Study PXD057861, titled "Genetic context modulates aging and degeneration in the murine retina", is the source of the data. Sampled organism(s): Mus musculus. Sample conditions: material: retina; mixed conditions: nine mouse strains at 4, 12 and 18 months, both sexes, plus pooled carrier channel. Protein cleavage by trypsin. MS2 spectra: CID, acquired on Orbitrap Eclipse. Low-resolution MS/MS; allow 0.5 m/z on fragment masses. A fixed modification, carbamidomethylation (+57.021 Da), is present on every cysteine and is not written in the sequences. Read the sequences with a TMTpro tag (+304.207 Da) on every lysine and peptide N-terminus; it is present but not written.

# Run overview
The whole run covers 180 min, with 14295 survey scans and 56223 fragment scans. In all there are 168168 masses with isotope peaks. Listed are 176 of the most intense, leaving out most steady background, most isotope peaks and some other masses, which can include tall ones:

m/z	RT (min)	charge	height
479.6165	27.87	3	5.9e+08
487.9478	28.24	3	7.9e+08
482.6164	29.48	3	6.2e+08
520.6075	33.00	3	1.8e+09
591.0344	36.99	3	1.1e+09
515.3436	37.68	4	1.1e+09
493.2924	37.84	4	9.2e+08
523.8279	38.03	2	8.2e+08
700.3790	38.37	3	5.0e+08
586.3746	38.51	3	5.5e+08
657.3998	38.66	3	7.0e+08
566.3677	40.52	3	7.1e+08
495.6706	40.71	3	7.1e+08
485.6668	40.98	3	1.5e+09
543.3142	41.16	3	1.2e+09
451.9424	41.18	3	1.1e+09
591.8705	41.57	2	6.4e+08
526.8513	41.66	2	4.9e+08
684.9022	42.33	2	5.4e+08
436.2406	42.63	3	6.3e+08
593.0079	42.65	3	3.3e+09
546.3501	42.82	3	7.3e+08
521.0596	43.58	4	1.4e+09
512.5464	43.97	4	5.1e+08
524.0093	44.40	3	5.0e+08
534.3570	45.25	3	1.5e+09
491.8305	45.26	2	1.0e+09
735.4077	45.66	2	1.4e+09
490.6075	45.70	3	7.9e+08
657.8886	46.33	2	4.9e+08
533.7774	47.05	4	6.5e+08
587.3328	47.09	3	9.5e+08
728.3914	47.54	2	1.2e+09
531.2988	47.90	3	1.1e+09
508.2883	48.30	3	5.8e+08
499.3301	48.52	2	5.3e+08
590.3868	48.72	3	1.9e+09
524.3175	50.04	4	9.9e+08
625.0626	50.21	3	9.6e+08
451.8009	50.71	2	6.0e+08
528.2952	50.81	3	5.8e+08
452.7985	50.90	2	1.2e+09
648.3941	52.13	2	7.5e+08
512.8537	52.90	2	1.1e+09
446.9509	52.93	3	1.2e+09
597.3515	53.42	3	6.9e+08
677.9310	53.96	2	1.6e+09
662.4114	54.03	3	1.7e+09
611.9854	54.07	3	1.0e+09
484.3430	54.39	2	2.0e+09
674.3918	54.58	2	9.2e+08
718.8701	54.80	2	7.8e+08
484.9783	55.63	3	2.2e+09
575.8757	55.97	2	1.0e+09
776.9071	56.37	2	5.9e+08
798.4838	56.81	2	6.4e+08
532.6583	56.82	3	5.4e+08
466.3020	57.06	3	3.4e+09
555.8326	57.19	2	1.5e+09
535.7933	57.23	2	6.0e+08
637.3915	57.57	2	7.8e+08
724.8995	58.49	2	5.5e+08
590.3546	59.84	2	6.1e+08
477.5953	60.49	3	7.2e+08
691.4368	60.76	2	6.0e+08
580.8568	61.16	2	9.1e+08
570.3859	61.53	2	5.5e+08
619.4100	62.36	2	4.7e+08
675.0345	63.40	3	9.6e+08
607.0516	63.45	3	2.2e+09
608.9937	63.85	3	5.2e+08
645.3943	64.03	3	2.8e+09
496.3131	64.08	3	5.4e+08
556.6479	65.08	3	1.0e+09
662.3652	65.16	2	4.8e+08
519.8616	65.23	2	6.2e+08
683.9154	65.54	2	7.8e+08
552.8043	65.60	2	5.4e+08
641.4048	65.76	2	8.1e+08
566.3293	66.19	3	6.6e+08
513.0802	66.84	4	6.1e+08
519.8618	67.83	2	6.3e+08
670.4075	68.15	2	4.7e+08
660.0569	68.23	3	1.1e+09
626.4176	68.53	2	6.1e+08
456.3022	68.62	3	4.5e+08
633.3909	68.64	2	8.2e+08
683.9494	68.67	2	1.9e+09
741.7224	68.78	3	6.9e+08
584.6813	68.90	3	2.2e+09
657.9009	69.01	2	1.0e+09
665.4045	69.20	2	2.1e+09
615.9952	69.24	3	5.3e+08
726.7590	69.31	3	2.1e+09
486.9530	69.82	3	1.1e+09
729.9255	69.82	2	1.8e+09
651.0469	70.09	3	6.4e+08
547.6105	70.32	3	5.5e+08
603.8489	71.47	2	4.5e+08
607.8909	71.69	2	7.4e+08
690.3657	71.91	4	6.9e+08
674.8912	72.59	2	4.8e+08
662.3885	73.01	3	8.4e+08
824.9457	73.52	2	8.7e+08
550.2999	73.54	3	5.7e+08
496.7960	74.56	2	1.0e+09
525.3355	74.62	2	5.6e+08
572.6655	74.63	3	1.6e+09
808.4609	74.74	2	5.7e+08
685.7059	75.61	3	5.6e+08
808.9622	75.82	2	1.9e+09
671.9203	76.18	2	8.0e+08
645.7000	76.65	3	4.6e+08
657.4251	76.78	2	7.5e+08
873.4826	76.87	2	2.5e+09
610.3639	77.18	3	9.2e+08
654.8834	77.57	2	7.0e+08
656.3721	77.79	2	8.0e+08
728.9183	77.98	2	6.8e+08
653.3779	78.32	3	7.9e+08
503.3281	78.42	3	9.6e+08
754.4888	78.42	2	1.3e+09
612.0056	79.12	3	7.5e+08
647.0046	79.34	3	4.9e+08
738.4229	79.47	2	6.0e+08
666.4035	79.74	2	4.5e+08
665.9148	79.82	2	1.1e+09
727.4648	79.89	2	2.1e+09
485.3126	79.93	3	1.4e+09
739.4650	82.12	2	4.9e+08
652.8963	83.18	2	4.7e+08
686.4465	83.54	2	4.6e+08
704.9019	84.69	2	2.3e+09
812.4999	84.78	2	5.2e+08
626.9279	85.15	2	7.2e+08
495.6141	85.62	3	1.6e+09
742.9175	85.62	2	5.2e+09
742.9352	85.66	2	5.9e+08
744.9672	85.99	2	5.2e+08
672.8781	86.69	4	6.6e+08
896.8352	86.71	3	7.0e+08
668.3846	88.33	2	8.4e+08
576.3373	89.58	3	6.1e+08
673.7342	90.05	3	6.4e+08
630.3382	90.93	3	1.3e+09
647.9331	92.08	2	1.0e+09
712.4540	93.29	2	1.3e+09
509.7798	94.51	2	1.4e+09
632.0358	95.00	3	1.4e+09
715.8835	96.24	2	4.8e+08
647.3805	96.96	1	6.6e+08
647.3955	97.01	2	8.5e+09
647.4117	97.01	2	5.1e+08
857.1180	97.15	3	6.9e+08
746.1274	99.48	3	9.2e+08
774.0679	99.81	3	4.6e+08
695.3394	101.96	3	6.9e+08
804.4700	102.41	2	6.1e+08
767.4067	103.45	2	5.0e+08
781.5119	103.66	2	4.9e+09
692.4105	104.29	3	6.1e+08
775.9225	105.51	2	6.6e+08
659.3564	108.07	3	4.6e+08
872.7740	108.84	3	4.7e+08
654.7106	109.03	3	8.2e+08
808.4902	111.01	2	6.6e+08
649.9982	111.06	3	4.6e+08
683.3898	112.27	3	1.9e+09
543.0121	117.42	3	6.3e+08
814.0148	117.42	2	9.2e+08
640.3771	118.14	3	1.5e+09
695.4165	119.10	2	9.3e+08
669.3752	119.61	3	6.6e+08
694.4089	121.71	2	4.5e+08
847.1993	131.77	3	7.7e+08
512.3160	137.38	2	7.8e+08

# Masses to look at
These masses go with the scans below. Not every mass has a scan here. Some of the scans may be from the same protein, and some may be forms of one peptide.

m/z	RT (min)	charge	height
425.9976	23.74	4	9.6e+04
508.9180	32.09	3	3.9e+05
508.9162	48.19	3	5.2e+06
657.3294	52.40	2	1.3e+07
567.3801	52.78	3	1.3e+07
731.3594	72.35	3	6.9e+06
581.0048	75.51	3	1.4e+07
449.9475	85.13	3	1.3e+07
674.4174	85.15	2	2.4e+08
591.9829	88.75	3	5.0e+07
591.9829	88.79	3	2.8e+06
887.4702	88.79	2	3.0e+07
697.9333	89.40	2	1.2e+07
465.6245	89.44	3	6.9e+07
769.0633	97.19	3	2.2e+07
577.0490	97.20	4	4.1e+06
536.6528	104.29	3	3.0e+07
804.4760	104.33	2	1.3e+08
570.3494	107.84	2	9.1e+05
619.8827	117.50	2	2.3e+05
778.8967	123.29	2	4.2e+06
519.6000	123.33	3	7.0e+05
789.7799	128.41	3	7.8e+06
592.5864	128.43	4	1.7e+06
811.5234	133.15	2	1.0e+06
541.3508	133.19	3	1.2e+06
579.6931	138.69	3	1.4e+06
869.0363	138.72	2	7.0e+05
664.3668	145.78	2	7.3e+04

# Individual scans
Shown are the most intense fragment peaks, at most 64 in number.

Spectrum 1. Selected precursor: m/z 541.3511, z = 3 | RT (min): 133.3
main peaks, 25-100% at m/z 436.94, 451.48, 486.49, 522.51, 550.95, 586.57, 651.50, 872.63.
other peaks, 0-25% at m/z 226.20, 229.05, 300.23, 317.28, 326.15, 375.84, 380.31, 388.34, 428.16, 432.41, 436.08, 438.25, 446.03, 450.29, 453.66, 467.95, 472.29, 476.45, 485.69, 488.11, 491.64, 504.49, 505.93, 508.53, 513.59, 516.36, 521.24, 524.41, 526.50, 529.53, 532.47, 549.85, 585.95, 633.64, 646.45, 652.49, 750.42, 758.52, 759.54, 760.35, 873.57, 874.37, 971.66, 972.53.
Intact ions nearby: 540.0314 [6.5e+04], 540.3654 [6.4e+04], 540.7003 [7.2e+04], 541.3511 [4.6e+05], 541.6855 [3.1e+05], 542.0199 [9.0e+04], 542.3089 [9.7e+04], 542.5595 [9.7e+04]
Candidate: LLDLLVEAK
How sure: 99%
Also possible: none close
Annotated peaks: 226.20 (y1^2+); 375.84 (y4^2+); 380.31 (b4^2+); 436.94 (b5^2+); 451.48 (y1); 486.49 (b6^2+); 504.49 (y2-H2O); 522.51 (y2); 550.95 (b7^2+); 586.57 (b8^2+); 646.45 (b3); 651.50 (y3); 652.49 (y3 M+1); 750.42 (y4); 759.54 (b4); 760.35 (b4 M+1); 872.63 (b5); 873.57 (b5 M+1); 971.66 (b6); 972.53 (b6 M+1)

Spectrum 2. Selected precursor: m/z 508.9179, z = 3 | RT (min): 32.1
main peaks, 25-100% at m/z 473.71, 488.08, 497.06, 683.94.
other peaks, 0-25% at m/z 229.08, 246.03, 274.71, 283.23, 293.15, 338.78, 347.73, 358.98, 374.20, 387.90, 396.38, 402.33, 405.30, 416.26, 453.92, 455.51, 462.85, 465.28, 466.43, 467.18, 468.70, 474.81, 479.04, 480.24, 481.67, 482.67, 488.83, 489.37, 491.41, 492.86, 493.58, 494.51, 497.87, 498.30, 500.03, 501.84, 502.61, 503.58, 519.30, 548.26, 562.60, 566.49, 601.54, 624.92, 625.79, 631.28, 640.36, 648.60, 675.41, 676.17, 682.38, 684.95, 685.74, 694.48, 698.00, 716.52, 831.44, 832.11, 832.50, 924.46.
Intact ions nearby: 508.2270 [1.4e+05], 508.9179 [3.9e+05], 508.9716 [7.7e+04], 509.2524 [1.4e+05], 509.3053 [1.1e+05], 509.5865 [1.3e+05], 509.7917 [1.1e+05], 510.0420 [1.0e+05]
Candidate: CTQDDINQAR
How sure: 99%
Also possible: none close
Annotated peaks: 347.73 (b3^2+); 358.98 (y6^2+); 374.20 (y3); 416.26 (y7^2+); 462.85 (b5^2+); 465.28 (b1); 466.43 (b1 M+1); 480.24 (y8^2+); 488.08 (y4); 566.49 (b2); 640.36 (b8^2+); 694.48 (b3); 716.52 (y6); 831.44 (y7); 924.46 (b5)

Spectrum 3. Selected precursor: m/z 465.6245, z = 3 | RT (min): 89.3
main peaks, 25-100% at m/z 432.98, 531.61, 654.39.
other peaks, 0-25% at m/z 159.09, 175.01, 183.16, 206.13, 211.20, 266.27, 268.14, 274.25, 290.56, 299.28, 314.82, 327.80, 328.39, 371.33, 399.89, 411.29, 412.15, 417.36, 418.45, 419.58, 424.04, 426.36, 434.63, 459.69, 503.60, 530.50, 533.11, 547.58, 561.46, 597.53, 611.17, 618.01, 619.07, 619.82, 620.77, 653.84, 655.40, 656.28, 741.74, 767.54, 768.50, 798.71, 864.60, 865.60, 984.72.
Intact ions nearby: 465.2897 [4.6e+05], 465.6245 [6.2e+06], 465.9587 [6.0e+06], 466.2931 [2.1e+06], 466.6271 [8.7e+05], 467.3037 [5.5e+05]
Candidate: LIPLGWHVR
How sure: 99%
Also possible: none close
Annotated peaks: 159.09 (imm(W)); 274.25 (y2); 299.28 (y4^2+); 314.82 (b3^2+); 327.80 (y5^2+); 399.89 (b5^2+); 411.29 (y3); 412.15 (y3 M+1); 418.45 (b1); 419.58 (b1 M+1); 432.98 (y7^2+); 531.61 (b2); 561.46 (b7^2+); 597.53 (y4); 611.17 (b8^2+); 654.39 (y5); 655.40 (y5 M+1); 741.74 (b4); 767.54 (y6); 768.50 (y6 M+1); 798.71 (b5); 864.60 (y7); 865.60 (y7 M+1); 984.72 (b6)

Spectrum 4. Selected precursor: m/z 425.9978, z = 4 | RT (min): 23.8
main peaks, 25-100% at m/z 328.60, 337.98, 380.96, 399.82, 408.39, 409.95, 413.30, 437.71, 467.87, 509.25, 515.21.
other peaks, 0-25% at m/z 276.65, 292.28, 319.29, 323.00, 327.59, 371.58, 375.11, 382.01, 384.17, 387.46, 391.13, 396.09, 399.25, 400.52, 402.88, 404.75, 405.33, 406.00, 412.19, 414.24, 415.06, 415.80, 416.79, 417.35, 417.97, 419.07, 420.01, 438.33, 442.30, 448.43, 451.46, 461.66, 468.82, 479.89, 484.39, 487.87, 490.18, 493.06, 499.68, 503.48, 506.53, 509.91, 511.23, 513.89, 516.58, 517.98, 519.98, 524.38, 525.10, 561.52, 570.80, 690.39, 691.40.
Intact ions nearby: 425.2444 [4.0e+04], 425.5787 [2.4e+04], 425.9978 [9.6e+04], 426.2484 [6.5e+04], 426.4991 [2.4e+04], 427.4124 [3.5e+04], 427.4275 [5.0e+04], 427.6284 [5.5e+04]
Candidate: HKHEIESGR
How sure: 99%
Also possible: none close
Annotated peaks: 319.29 (y3); 442.30 (b1); 448.43 (y4); 506.53 (b3^2+); 561.52 (y5); 690.39 (y6); 691.40 (y6 M+1)

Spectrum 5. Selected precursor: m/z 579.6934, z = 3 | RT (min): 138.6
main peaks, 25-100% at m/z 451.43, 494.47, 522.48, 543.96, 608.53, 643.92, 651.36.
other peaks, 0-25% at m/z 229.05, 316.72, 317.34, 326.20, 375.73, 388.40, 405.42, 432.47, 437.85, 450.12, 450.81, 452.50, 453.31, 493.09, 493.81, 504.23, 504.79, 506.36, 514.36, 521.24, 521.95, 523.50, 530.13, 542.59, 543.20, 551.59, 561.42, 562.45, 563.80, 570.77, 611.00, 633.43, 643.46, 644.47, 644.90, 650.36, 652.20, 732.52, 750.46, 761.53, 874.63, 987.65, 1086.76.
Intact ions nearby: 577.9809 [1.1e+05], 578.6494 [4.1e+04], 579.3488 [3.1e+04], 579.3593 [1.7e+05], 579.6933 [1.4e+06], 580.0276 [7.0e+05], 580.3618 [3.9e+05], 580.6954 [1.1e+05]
Relative to scan 1, the neutral mass is about 115.03 Da heavier. The peaks in common include scan 1's y1, y2, y3, y4 and y4^2+. Shifted by that mass, divided by the ion's charge: scan 1's b3 to 761.53 (b4 here), b4 to 874.63 (b5 here), b4^2+ to 437.85 (b5^2+ here), b5 to 987.65 (b6 here), b5^2+ to 494.47 (b6^2+ here).
Candidate: DLLDLLVEAK
How sure: 99%
Also possible: none close
Annotated peaks: 375.73 (y4^2+); 432.47 (y5^2+); 437.85 (b5^2+); 451.43 (y1); 452.50 (y1 M+1); 494.47 (b6^2+); 522.48 (y2); 523.50 (y2 M+1); 543.96 (b7^2+); 608.53 (b8^2+); 633.43 (y3-H2O); 643.92 (b9^2+); 651.36 (y3); 652.20 (y3 M+1); 750.46 (y4); 761.53 (b4); 874.63 (b5); 987.65 (b6); 1086.76 (b7)

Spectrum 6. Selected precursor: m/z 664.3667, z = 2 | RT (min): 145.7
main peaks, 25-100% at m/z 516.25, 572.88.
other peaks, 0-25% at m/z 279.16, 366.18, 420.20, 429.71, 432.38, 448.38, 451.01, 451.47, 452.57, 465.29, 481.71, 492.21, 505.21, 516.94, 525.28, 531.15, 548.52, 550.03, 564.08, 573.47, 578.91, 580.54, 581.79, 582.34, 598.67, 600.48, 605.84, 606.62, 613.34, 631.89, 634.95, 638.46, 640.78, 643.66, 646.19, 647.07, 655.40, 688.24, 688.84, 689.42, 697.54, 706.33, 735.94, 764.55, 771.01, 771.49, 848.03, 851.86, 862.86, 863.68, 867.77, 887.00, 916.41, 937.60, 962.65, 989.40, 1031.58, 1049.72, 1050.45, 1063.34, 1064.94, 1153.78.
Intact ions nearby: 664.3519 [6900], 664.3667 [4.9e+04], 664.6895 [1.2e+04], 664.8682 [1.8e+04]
Candidate: CIADVVSLF
How sure: 70%
Also possible: none close
Annotated peaks: 366.18 (y3); 655.40 (parent-H2O^2+); 764.55 (b4); 962.65 (b6); 1031.58 (b7-H2O); 1049.72 (b7)

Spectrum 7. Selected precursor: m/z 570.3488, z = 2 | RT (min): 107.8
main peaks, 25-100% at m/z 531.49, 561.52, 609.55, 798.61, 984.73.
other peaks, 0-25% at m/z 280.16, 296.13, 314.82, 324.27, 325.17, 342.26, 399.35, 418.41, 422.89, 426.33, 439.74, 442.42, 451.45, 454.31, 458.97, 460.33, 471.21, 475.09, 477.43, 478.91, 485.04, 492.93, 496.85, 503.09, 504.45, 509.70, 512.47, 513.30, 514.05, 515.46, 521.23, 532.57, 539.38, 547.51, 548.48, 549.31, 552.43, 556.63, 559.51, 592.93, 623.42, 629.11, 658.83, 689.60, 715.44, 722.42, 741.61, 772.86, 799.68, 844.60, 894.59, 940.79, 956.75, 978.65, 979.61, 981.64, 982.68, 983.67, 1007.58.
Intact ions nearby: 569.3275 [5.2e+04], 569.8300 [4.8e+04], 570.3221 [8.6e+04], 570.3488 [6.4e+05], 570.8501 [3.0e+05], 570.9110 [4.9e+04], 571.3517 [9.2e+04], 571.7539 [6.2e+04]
Compared with scan 3, the neutral mass is about 255.17 Da lighter. Shared peaks include scan 3's b1, b2, b4, b5 and b6. Moved by the same mass: scan 3's y4 to 342.26 (y2 here), y5 to 399.35 (y3 here), y6 to 512.47 (y4 here), y7 to 609.55 (y5 here).
Candidate: LIPLGWH
How sure: 99%
Also possible: none close
Annotated peaks: 324.27 (y2-H2O); 342.26 (y2); 399.35 (y3); 418.41 (b1); 512.47 (y4); 531.49 (b2); 532.57 (b2 M+1); 561.52 (parent-H2O^2+); 609.55 (y5); 722.42 (y6); 741.61 (b4); 798.61 (b5); 799.68 (b5 M+1); 956.75 (a6); 984.73 (b6)

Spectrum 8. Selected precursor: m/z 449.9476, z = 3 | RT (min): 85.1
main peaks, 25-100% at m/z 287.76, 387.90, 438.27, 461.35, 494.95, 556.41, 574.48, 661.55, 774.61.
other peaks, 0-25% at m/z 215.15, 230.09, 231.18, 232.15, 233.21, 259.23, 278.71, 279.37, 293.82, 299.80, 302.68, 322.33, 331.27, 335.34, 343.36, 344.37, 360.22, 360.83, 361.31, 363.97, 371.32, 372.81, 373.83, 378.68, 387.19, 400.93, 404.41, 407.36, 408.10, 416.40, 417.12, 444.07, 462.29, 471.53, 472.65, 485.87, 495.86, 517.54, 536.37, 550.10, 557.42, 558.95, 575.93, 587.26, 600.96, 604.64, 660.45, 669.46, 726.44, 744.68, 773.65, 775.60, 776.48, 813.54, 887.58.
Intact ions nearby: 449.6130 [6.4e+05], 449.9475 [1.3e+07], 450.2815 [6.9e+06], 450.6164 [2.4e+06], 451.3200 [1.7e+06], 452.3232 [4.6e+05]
Candidate: VISGILTQGR
How sure: 99%
Also possible: none close
Annotated peaks: 232.15 (y2); 287.76 (y5^2+); 335.34 (y6-H2O^2+); 343.36 (y3-NH3); 344.37 (y6^2+); 360.22 (y3); 363.97 (y7-H2O^2+); 372.81 (y7^2+); 387.90 (b5^2+); 404.41 (b1); 407.36 (y8-H2O^2+); 416.40 (y8^2+); 461.35 (y4); 462.29 (y4 M+1); 485.87 (b7-H2O^2+); 494.95 (b7^2+); 517.54 (b2); 550.10 (b8-H2O^2+); 558.95 (b8^2+); 574.48 (y5); 604.64 (b3); 661.55 (b4); 774.61 (b5); 775.60 (b5 M+1); 813.54 (y8-H2O); 887.58 (b6)

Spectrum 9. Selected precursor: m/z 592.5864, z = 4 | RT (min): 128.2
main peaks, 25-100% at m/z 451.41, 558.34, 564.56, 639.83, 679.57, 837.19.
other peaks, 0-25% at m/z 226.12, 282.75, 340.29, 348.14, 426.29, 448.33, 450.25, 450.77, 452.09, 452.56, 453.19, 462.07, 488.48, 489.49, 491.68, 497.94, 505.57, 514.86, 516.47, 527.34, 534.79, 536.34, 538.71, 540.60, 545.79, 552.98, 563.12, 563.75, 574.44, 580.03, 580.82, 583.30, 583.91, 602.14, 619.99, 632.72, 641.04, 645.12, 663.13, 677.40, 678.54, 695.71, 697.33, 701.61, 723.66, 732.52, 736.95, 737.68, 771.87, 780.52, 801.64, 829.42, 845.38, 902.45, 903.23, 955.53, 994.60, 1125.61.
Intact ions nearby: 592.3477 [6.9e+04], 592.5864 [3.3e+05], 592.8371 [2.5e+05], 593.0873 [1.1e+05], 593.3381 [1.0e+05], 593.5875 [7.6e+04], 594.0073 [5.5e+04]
Candidate: GPGYPQAEALLAEAMLK
How sure: 99%
Also possible: none close
Annotated peaks: 451.41 (y1); 488.48 (a3); 516.47 (b3); 540.60 (y7^2+); 552.98 (b8^2+); 564.56 (y2); 632.72 (y9^2+); 645.12 (b10^2+); 678.54 (y3-NH3); 679.57 (b4); 695.71 (y3); 701.61 (b11^2+); 732.52 (y11^2+); 736.95 (b12^2+); 801.64 (b13^2+); 837.19 (b14^2+); 845.38 (y13^2+); 902.45 (b15^2+)

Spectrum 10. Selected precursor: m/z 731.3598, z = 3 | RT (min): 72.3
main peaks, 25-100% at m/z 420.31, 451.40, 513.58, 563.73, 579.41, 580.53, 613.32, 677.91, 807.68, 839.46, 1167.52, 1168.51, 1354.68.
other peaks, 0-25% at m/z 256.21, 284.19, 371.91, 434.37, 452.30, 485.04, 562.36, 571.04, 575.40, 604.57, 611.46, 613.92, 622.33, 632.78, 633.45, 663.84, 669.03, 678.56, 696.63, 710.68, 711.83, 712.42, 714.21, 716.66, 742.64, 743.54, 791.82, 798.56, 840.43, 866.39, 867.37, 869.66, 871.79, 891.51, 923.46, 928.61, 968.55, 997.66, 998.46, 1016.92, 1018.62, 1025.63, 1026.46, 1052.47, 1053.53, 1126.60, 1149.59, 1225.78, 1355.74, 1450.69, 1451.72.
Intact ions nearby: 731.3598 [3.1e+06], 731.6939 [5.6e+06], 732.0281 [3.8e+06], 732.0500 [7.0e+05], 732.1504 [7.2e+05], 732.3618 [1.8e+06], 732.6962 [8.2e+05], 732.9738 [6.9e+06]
Candidate: STEDEGEDPWYQK
How sure: 99%
Also possible: none close
Annotated peaks: 371.91 (y3^2+); 434.37 (y1-NH3); 451.40 (y1); 452.30 (y1 M+1); 513.58 (y5^2+); 571.04 (y6^2+); 575.40 (b8-H2O^2+); 579.41 (y2); 580.53 (y2 M+1); 622.33 (b3); 632.78 (b9^2+); 663.84 (y8^2+); 742.64 (y3); 743.54 (y3 M+1); 798.56 (b11-H2O^2+); 807.68 (b11^2+); 866.39 (b5); 867.37 (b5 M+1); 871.79 (b12^2+); 923.46 (b6); 928.61 (y4); 1025.63 (y5); 1052.47 (b7); 1053.53 (b7 M+1); 1149.59 (b8-H2O); 1167.52 (b8); 1168.51 (b8 M+1); 1450.69 (b10); 1451.72 (b10 M+1)

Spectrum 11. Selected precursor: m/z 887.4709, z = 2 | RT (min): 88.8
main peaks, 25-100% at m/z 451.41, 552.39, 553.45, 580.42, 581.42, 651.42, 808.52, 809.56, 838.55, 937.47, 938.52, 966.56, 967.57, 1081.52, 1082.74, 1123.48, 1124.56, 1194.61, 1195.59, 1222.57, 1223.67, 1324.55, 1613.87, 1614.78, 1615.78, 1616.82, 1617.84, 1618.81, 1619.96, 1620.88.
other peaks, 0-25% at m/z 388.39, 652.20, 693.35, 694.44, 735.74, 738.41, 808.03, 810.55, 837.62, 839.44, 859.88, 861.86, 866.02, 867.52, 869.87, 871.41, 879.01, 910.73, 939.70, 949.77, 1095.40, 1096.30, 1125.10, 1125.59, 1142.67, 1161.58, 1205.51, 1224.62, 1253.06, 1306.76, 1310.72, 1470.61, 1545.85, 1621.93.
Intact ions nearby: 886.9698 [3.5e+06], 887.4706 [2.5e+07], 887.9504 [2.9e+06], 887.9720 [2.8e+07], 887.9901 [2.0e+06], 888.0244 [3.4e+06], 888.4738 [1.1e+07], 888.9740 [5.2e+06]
Candidate: CDIDEWVTK
How sure: 99%
Also possible: none close
Annotated peaks: 451.41 (y1); 552.39 (y2 or a2); 580.42 (b2); 651.42 (y3); 693.35 (b3); 694.44 (b3 M+1); 808.52 (b4); 809.56 (b4 M+1); 837.62 (y4); 937.47 (b5); 966.56 (y5); 1081.52 (y6); 1123.48 (b6); 1194.61 (y7); 1222.57 (b7)

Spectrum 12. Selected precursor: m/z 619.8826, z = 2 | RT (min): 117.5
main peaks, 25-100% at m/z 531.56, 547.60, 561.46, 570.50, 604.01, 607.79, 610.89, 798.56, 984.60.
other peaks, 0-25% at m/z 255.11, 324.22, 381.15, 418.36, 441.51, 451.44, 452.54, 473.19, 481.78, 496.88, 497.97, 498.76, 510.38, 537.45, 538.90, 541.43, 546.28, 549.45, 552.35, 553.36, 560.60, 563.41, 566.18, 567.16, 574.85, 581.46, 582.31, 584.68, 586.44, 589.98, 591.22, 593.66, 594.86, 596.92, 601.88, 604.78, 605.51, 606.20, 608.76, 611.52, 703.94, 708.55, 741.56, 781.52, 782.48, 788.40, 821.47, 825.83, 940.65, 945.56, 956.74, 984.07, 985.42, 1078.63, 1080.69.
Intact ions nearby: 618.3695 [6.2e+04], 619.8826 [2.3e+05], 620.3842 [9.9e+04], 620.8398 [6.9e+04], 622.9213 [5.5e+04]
Against scan 7, the neutral mass is about 99.07 Da heavier. Shared peaks include scan 7's b1, b2, b4, b5 and b6. Shifted by that mass: scan 7's y5 to 708.55 (y6 here), y6 to 821.47 (y7 here).
Candidate: LIPLGWHV
How sure: 99%
Also possible: none close
Annotated peaks: 255.11 (y2); 418.36 (b1); 531.56 (b2); 561.46 (b7^2+); 610.89 (parent-H2O^2+); 708.55 (y6); 741.56 (b4); 798.56 (b5); 821.47 (y7); 956.74 (a6); 984.60 (b6); 985.42 (b6 M+1)

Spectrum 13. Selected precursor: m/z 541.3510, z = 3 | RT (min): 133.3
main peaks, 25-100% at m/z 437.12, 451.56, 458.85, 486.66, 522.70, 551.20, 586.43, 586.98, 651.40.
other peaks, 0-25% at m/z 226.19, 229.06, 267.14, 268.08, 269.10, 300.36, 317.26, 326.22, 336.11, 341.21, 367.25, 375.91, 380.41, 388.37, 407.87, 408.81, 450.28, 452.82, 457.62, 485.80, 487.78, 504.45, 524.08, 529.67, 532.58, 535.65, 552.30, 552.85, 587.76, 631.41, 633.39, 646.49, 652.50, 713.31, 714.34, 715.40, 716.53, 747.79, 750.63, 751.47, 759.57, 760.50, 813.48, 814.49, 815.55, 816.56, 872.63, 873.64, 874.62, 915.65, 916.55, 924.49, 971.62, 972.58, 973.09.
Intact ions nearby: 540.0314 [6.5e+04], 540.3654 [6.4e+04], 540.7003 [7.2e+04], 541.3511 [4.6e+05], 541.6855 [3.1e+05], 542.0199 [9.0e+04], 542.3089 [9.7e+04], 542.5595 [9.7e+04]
The same precursor as scan 1 and at about the same time. Recurring here: that scan's b6^2+, b7^2+, b8^2+, y1, y2, y3, y4 and y4^2+.
Candidate: LLDLLVEAK
How sure: 99%
Also possible: none close
Annotated peaks: 375.91 (y4^2+); 380.41 (b4^2+); 437.12 (b5^2+); 451.56 (y1); 486.66 (b6^2+); 504.45 (y2-H2O); 522.70 (y2); 551.20 (b7^2+); 586.43 (b8^2+); 633.39 (y3-H2O); 646.49 (b3); 651.40 (y3); 652.50 (y3 M+1); 750.63 (y4); 751.47 (y4 M+1); 759.57 (b4); 760.50 (b4 M+1); 872.63 (b5); 873.64 (b5 M+1); 971.62 (b6); 972.58 (b6 M+1)

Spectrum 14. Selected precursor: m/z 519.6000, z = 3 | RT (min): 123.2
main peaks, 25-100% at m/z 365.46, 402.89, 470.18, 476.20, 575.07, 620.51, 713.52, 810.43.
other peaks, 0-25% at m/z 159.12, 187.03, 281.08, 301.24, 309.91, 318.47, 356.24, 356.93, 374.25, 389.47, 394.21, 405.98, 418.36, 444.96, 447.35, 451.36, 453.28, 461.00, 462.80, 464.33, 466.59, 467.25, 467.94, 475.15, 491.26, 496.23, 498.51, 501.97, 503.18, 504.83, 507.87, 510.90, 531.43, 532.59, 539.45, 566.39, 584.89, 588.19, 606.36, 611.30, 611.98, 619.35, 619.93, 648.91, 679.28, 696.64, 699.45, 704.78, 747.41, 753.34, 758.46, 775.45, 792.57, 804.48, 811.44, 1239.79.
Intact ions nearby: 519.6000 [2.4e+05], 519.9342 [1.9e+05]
Candidate: LNSQGFGCAWL
How sure: 90%
Also possible: none close
Annotated peaks: 159.12 (imm(W)); 318.47 (y2); 389.47 (y3); 402.89 (b5^2+); 418.36 (b1); 476.20 (b6^2+); 504.83 (b7^2+); 531.43 (y4-H2O); 532.59 (b2); 584.89 (b8^2+); 606.36 (y5); 619.35 (b3); 620.51 (b9^2+); 713.52 (b10^2+); 747.41 (b4); 753.34 (y6); 804.48 (b5); 810.43 (y7); 811.44 (y7 M+1); 1239.79 (b9)

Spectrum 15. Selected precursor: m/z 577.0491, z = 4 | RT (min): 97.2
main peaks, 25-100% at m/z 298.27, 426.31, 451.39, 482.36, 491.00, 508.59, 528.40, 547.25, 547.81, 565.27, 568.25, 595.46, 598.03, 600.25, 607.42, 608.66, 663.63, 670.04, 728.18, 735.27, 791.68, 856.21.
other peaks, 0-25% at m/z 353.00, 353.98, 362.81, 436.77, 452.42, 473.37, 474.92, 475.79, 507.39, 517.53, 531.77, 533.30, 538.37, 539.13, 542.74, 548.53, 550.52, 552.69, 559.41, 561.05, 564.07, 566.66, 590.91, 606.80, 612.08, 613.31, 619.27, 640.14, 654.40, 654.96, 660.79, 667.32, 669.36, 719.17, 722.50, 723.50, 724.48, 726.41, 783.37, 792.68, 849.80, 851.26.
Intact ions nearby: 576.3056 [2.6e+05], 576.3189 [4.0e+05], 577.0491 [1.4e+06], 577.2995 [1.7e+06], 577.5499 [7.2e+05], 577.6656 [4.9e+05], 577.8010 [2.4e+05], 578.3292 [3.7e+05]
Candidate: TTTNEELEDMLESGK
How sure: 99%
Also possible: none close
Annotated peaks: 451.39 (y1); 452.42 (y1 M+1); 507.39 (b2); 508.59 (y2); 542.74 (y7^2+); 547.25 (b7^2+); 595.46 (y3); 608.66 (b3); 612.08 (b8^2+); 663.63 (y9^2+); 669.36 (b9^2+); 722.50 (b4); 723.50 (b4 M+1); 724.48 (y4); 728.18 (y10^2+); 735.27 (b10^2+); 791.68 (b11^2+); 849.80 (y12^2+); 856.21 (b12^2+)

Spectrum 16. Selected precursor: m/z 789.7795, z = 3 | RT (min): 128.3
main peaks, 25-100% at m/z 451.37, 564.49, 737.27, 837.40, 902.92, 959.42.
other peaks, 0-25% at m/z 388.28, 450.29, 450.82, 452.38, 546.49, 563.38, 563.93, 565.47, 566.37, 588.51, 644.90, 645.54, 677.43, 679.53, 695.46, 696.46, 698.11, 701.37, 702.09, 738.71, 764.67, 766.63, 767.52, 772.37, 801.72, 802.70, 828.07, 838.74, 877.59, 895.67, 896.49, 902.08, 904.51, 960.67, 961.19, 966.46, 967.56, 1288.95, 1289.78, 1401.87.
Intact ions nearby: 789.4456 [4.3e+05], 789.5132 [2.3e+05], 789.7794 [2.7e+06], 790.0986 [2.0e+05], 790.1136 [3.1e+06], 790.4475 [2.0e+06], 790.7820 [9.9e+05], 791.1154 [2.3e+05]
The same neutral mass as scan 9, in a different charge state and at about the same time. The peaks in common include scan 9's b11^2+, b12^2+, b13^2+, b14^2+, b15^2+, y1, y2 and y3.
Candidate: GPGYPQAEALLAEAMLK
How sure: 99%
Also possible: none close
Annotated peaks: 451.37 (y1); 452.38 (y1 M+1); 546.49 (y2-H2O); 564.49 (y2); 565.47 (y2 M+1); 588.51 (b9^2+); 644.90 (b10^2+); 679.53 (b4); 695.46 (y3); 696.46 (y3 M+1); 701.37 (b11^2+); 737.27 (b12^2+); 766.63 (y4); 767.52 (y4 M+1); 801.72 (b13^2+); 837.40 (b14^2+); 895.67 (y5); 896.49 (y5 M+1); 902.92 (b15^2+); 904.51 (b6); 959.42 (b16^2+); 966.46 (y6); 1401.87 (b11)

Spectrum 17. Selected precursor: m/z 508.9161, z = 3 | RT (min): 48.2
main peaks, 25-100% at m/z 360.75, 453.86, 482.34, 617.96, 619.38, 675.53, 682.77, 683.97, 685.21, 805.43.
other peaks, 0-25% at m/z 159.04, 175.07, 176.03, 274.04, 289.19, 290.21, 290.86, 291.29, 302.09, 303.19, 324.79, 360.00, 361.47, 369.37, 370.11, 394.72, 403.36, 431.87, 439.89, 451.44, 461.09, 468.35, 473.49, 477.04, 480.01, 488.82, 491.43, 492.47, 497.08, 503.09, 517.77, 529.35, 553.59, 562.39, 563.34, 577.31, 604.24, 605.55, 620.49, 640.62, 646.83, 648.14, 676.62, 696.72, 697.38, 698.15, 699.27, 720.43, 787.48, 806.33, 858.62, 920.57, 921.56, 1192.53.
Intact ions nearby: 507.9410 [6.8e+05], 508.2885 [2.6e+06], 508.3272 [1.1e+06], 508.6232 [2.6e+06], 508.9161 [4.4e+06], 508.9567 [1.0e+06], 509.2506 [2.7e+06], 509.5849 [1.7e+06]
Candidate: YHDWGAMNAR
How sure: 99%
Also possible: none close
Annotated peaks: 175.07 (y1); 303.19 (b2^2+); 360.75 (b3^2+); 403.36 (y7^2+); 453.86 (b4^2+); 468.35 (b1); 482.34 (b5^2+); 491.43 (y4); 492.47 (y4 M+1); 503.09 (parent-H2O^3+); 517.77 (b6^2+); 529.35 (y9^2+); 562.39 (y5); 563.34 (y5 M+1); 605.55 (b2); 619.38 (y6); 620.49 (y6 M+1); 720.43 (b3); 805.43 (y7); 806.33 (y7 M+1); 920.57 (y8); 921.56 (y8 M+1)

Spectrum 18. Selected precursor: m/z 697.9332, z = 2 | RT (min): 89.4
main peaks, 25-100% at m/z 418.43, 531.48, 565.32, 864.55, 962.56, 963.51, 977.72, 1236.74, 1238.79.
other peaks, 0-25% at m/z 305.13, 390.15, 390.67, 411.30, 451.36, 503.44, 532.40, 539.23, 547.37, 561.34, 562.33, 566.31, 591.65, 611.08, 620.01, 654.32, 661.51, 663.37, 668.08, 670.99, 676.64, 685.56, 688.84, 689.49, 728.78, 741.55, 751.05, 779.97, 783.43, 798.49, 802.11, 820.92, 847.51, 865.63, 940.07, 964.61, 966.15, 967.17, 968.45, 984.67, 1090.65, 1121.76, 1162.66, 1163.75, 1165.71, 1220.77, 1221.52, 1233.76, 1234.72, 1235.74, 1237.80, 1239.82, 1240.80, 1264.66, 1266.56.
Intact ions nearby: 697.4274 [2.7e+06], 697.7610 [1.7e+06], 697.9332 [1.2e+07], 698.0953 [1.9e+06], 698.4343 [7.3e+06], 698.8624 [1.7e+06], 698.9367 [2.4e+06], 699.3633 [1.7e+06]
Same neutral mass as scan 3, at another charge and at about the same time. The peaks in common include scan 3's b2, b4, b5, b6, b7^2+, y3, y5 and y7.
Candidate: LIPLGWHVR
How sure: 99%
Also possible: none close
Annotated peaks: 411.30 (y3); 418.43 (b1); 503.44 (a2); 531.48 (b2); 532.40 (b2 M+1); 561.34 (b7^2+); 654.32 (y5); 741.55 (b4); 798.49 (b5); 847.51 (y7-NH3); 864.55 (y7); 865.63 (y7 M+1); 977.72 (y8); 984.67 (b6); 1121.76 (b7); 1220.77 (b8)

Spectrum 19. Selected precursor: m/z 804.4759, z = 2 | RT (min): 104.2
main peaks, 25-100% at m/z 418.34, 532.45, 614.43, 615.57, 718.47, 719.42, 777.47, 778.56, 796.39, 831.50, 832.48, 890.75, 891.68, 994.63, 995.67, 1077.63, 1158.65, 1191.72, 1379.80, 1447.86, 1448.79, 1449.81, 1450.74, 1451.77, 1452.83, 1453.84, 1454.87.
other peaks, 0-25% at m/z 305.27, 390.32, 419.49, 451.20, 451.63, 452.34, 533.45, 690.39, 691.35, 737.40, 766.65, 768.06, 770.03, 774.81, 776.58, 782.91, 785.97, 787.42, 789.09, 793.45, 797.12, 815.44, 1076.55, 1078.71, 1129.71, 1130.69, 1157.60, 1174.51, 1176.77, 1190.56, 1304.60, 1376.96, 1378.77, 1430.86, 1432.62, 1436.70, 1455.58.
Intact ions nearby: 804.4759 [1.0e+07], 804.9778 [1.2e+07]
Candidate: LNWIYYK
How sure: 99%
Also possible: none close
Annotated peaks: 390.32 (a1); 418.34 (b1); 419.49 (b1 M+1); 451.20 (y1); 532.45 (b2); 614.43 (y2); 690.39 (a3); 718.47 (b3); 719.42 (b3 M+1); 777.47 (y3); 831.50 (b4); 890.75 (y4); 994.63 (b5); 1076.55 (y5); 1129.71 (a6); 1157.60 (b6); 1190.56 (y6)

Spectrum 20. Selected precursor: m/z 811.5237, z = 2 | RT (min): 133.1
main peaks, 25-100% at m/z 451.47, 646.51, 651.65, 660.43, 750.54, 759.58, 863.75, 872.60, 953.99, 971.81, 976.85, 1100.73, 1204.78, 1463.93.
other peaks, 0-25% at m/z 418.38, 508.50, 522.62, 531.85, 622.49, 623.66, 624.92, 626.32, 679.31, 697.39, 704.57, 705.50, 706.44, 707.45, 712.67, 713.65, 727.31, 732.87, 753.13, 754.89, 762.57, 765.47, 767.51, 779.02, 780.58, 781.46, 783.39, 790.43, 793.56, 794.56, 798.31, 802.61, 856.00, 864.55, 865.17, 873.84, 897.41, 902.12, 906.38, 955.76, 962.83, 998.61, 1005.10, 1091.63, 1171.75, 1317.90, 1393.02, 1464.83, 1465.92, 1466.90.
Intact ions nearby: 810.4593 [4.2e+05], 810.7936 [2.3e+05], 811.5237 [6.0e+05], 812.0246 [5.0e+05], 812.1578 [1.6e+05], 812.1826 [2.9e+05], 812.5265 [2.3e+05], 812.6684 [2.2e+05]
Same neutral mass as scan 1, at another charge and at about the same time. Shared peaks include scan 1's b3, b4, b5, b6, y1, y2, y3 and y4.
Candidate: LLDLLVEAK
How sure: 99%
Also possible: none close
Annotated peaks: 418.38 (b1); 451.47 (y1); 522.62 (y2); 646.51 (b3); 651.65 (y3); 750.54 (y4); 759.58 (b4); 802.61 (parent-H2O^2+); 863.75 (y5); 872.60 (b5); 971.81 (b6); 976.85 (y6); 1091.63 (y7); 1100.73 (b7); 1171.75 (b8); 1204.78 (y8)

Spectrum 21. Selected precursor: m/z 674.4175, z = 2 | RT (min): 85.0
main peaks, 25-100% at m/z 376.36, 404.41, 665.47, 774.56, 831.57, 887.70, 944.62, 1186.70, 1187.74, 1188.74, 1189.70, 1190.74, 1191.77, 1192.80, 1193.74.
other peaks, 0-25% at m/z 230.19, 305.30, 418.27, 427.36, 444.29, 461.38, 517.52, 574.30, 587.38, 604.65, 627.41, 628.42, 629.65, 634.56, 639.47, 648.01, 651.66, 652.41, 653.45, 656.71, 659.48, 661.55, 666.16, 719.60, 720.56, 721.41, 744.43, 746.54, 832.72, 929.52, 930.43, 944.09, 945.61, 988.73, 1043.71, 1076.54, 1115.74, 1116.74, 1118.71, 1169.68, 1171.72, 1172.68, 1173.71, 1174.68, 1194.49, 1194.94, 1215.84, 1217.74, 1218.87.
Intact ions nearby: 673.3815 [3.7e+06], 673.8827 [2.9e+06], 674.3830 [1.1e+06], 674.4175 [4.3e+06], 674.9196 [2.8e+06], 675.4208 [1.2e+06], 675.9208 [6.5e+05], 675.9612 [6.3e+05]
The same neutral mass as scan 8, in a different charge state and at about the same time. Recurring here: scan 8's b1, b2, b3, b4, b5, b6, y4 and y5.
Candidate: VISGILTQGR
How sure: 99%
Also possible: none close
Annotated peaks: 376.36 (a1); 404.41 (b1); 444.29 (y4-NH3); 461.38 (y4); 517.52 (b2); 574.30 (y5); 604.65 (b3); 661.55 (b4); 665.47 (parent-H2O^2+); 744.43 (y7); 774.56 (b5); 831.57 (y8); 832.72 (y8 M+1); 887.70 (b6); 944.62 (y9); 945.61 (y9 M+1); 988.73 (b7); 1116.74 (b8); 1173.71 (b9); 1174.68 (b9 M+1)

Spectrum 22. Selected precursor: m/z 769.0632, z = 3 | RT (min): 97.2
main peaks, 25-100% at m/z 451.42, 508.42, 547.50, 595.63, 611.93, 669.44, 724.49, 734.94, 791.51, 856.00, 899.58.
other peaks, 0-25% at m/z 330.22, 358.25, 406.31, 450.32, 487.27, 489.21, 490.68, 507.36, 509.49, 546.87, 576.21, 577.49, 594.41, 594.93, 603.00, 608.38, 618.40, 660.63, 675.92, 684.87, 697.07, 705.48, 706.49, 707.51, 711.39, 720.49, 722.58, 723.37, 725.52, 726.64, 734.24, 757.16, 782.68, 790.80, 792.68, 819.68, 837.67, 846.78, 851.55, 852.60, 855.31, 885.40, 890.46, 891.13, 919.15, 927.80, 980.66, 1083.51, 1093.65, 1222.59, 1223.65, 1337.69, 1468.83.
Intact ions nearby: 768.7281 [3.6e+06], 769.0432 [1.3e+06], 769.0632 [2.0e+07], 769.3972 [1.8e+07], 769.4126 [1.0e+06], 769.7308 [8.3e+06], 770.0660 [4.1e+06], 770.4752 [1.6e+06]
The same neutral mass as scan 15, in a different charge state and at about the same time. The peaks in common include scan 15's b9^2+, b10^2+, b11^2+, b12^2+, y1, y2, y3 and y4.
Candidate: TTTNEELEDMLESGK
How sure: 99%
Also possible: none close
Annotated peaks: 406.31 (b1); 451.42 (y1); 507.36 (b2); 508.42 (y2); 509.49 (y2 M+1); 547.50 (b7^2+); 577.49 (y3-H2O); 595.63 (y3); 603.00 (b8-H2O^2+); 608.38 (b3); 611.93 (b8^2+); 660.63 (b9-H2O^2+); 669.44 (b9^2+); 705.48 (b4-NH3); 706.49 (y4-H2O); 722.58 (b4); 724.49 (y4); 725.52 (y4 M+1); 734.94 (b10^2+); 791.51 (b11^2+); 837.67 (y5); 851.55 (b5); 852.60 (b5 M+1); 856.00 (b12^2+); 890.46 (b13-H2O^2+); 899.58 (b13^2+); 919.15 (b14-H2O^2+); 980.66 (b6); 1093.65 (b7); 1222.59 (b8); 1223.65 (b8 M+1); 1337.69 (b9); 1468.83 (b10)

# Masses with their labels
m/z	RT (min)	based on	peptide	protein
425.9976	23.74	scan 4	HKHEIESGR	Gtpbp1
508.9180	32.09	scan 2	CTQDDINQAR	Eps15l1
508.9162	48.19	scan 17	YHDWGAMNAR	Crygd (or a close relative)
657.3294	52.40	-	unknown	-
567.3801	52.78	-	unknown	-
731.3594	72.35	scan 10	STEDEGEDPWYQK	Rs1
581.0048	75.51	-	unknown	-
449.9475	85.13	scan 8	VISGILTQGR	Rs1
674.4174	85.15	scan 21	VISGILTQGR	Rs1
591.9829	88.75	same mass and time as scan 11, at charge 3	CDIDEWVTK	Rs1
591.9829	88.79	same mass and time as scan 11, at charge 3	CDIDEWVTK	Rs1
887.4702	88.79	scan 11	CDIDEWVTK	Rs1
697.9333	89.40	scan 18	LIPLGWHVR	Rs1
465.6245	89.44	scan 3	LIPLGWHVR	Rs1
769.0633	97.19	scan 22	TTTNEELEDMLESGK	Stx1b
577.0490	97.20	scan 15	TTTNEELEDMLESGK	Stx1b
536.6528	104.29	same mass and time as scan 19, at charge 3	LNWIYYK	Rs1
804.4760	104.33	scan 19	LNWIYYK	Rs1
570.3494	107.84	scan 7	LIPLGWH	Rs1
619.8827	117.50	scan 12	LIPLGWHV	Rs1
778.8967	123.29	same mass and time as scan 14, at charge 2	LNSQGFGCAWL	Rs1
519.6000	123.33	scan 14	LNSQGFGCAWL	Rs1
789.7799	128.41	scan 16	GPGYPQAEALLAEAMLK	Sh3gl2
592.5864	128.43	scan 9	GPGYPQAEALLAEAMLK	Sh3gl2
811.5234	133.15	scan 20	LLDLLVEAK	Ddx3x (or a close relative)
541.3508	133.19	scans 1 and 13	LLDLLVEAK	Ddx3x (or a close relative)
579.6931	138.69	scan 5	DLLDLLVEAK	Ddx3x (or a close relative)
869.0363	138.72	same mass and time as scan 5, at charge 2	DLLDLLVEAK	Ddx3x (or a close relative)
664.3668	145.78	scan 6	CIADVVSLF (uncertain)	Vps28, if the peptide is right

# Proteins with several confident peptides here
- Scans 1, 5, 13 and 20: 2 peptides of ATP-dependent RNA helicase DDX3X (Ddx3x, Q62167). These scans cover residues 555-564 of its 662 residues. Each could also come from a close relative.
- Scans 3, 7, 8, 10, 11, 12, 14, 18, 19 and 21: 8 peptides of Retinoschisin (Rs1, Q9Z1L4). These scans cover residues 24-36, 103-113, 132-150, 161-167 and 201-209 of its 224 residues.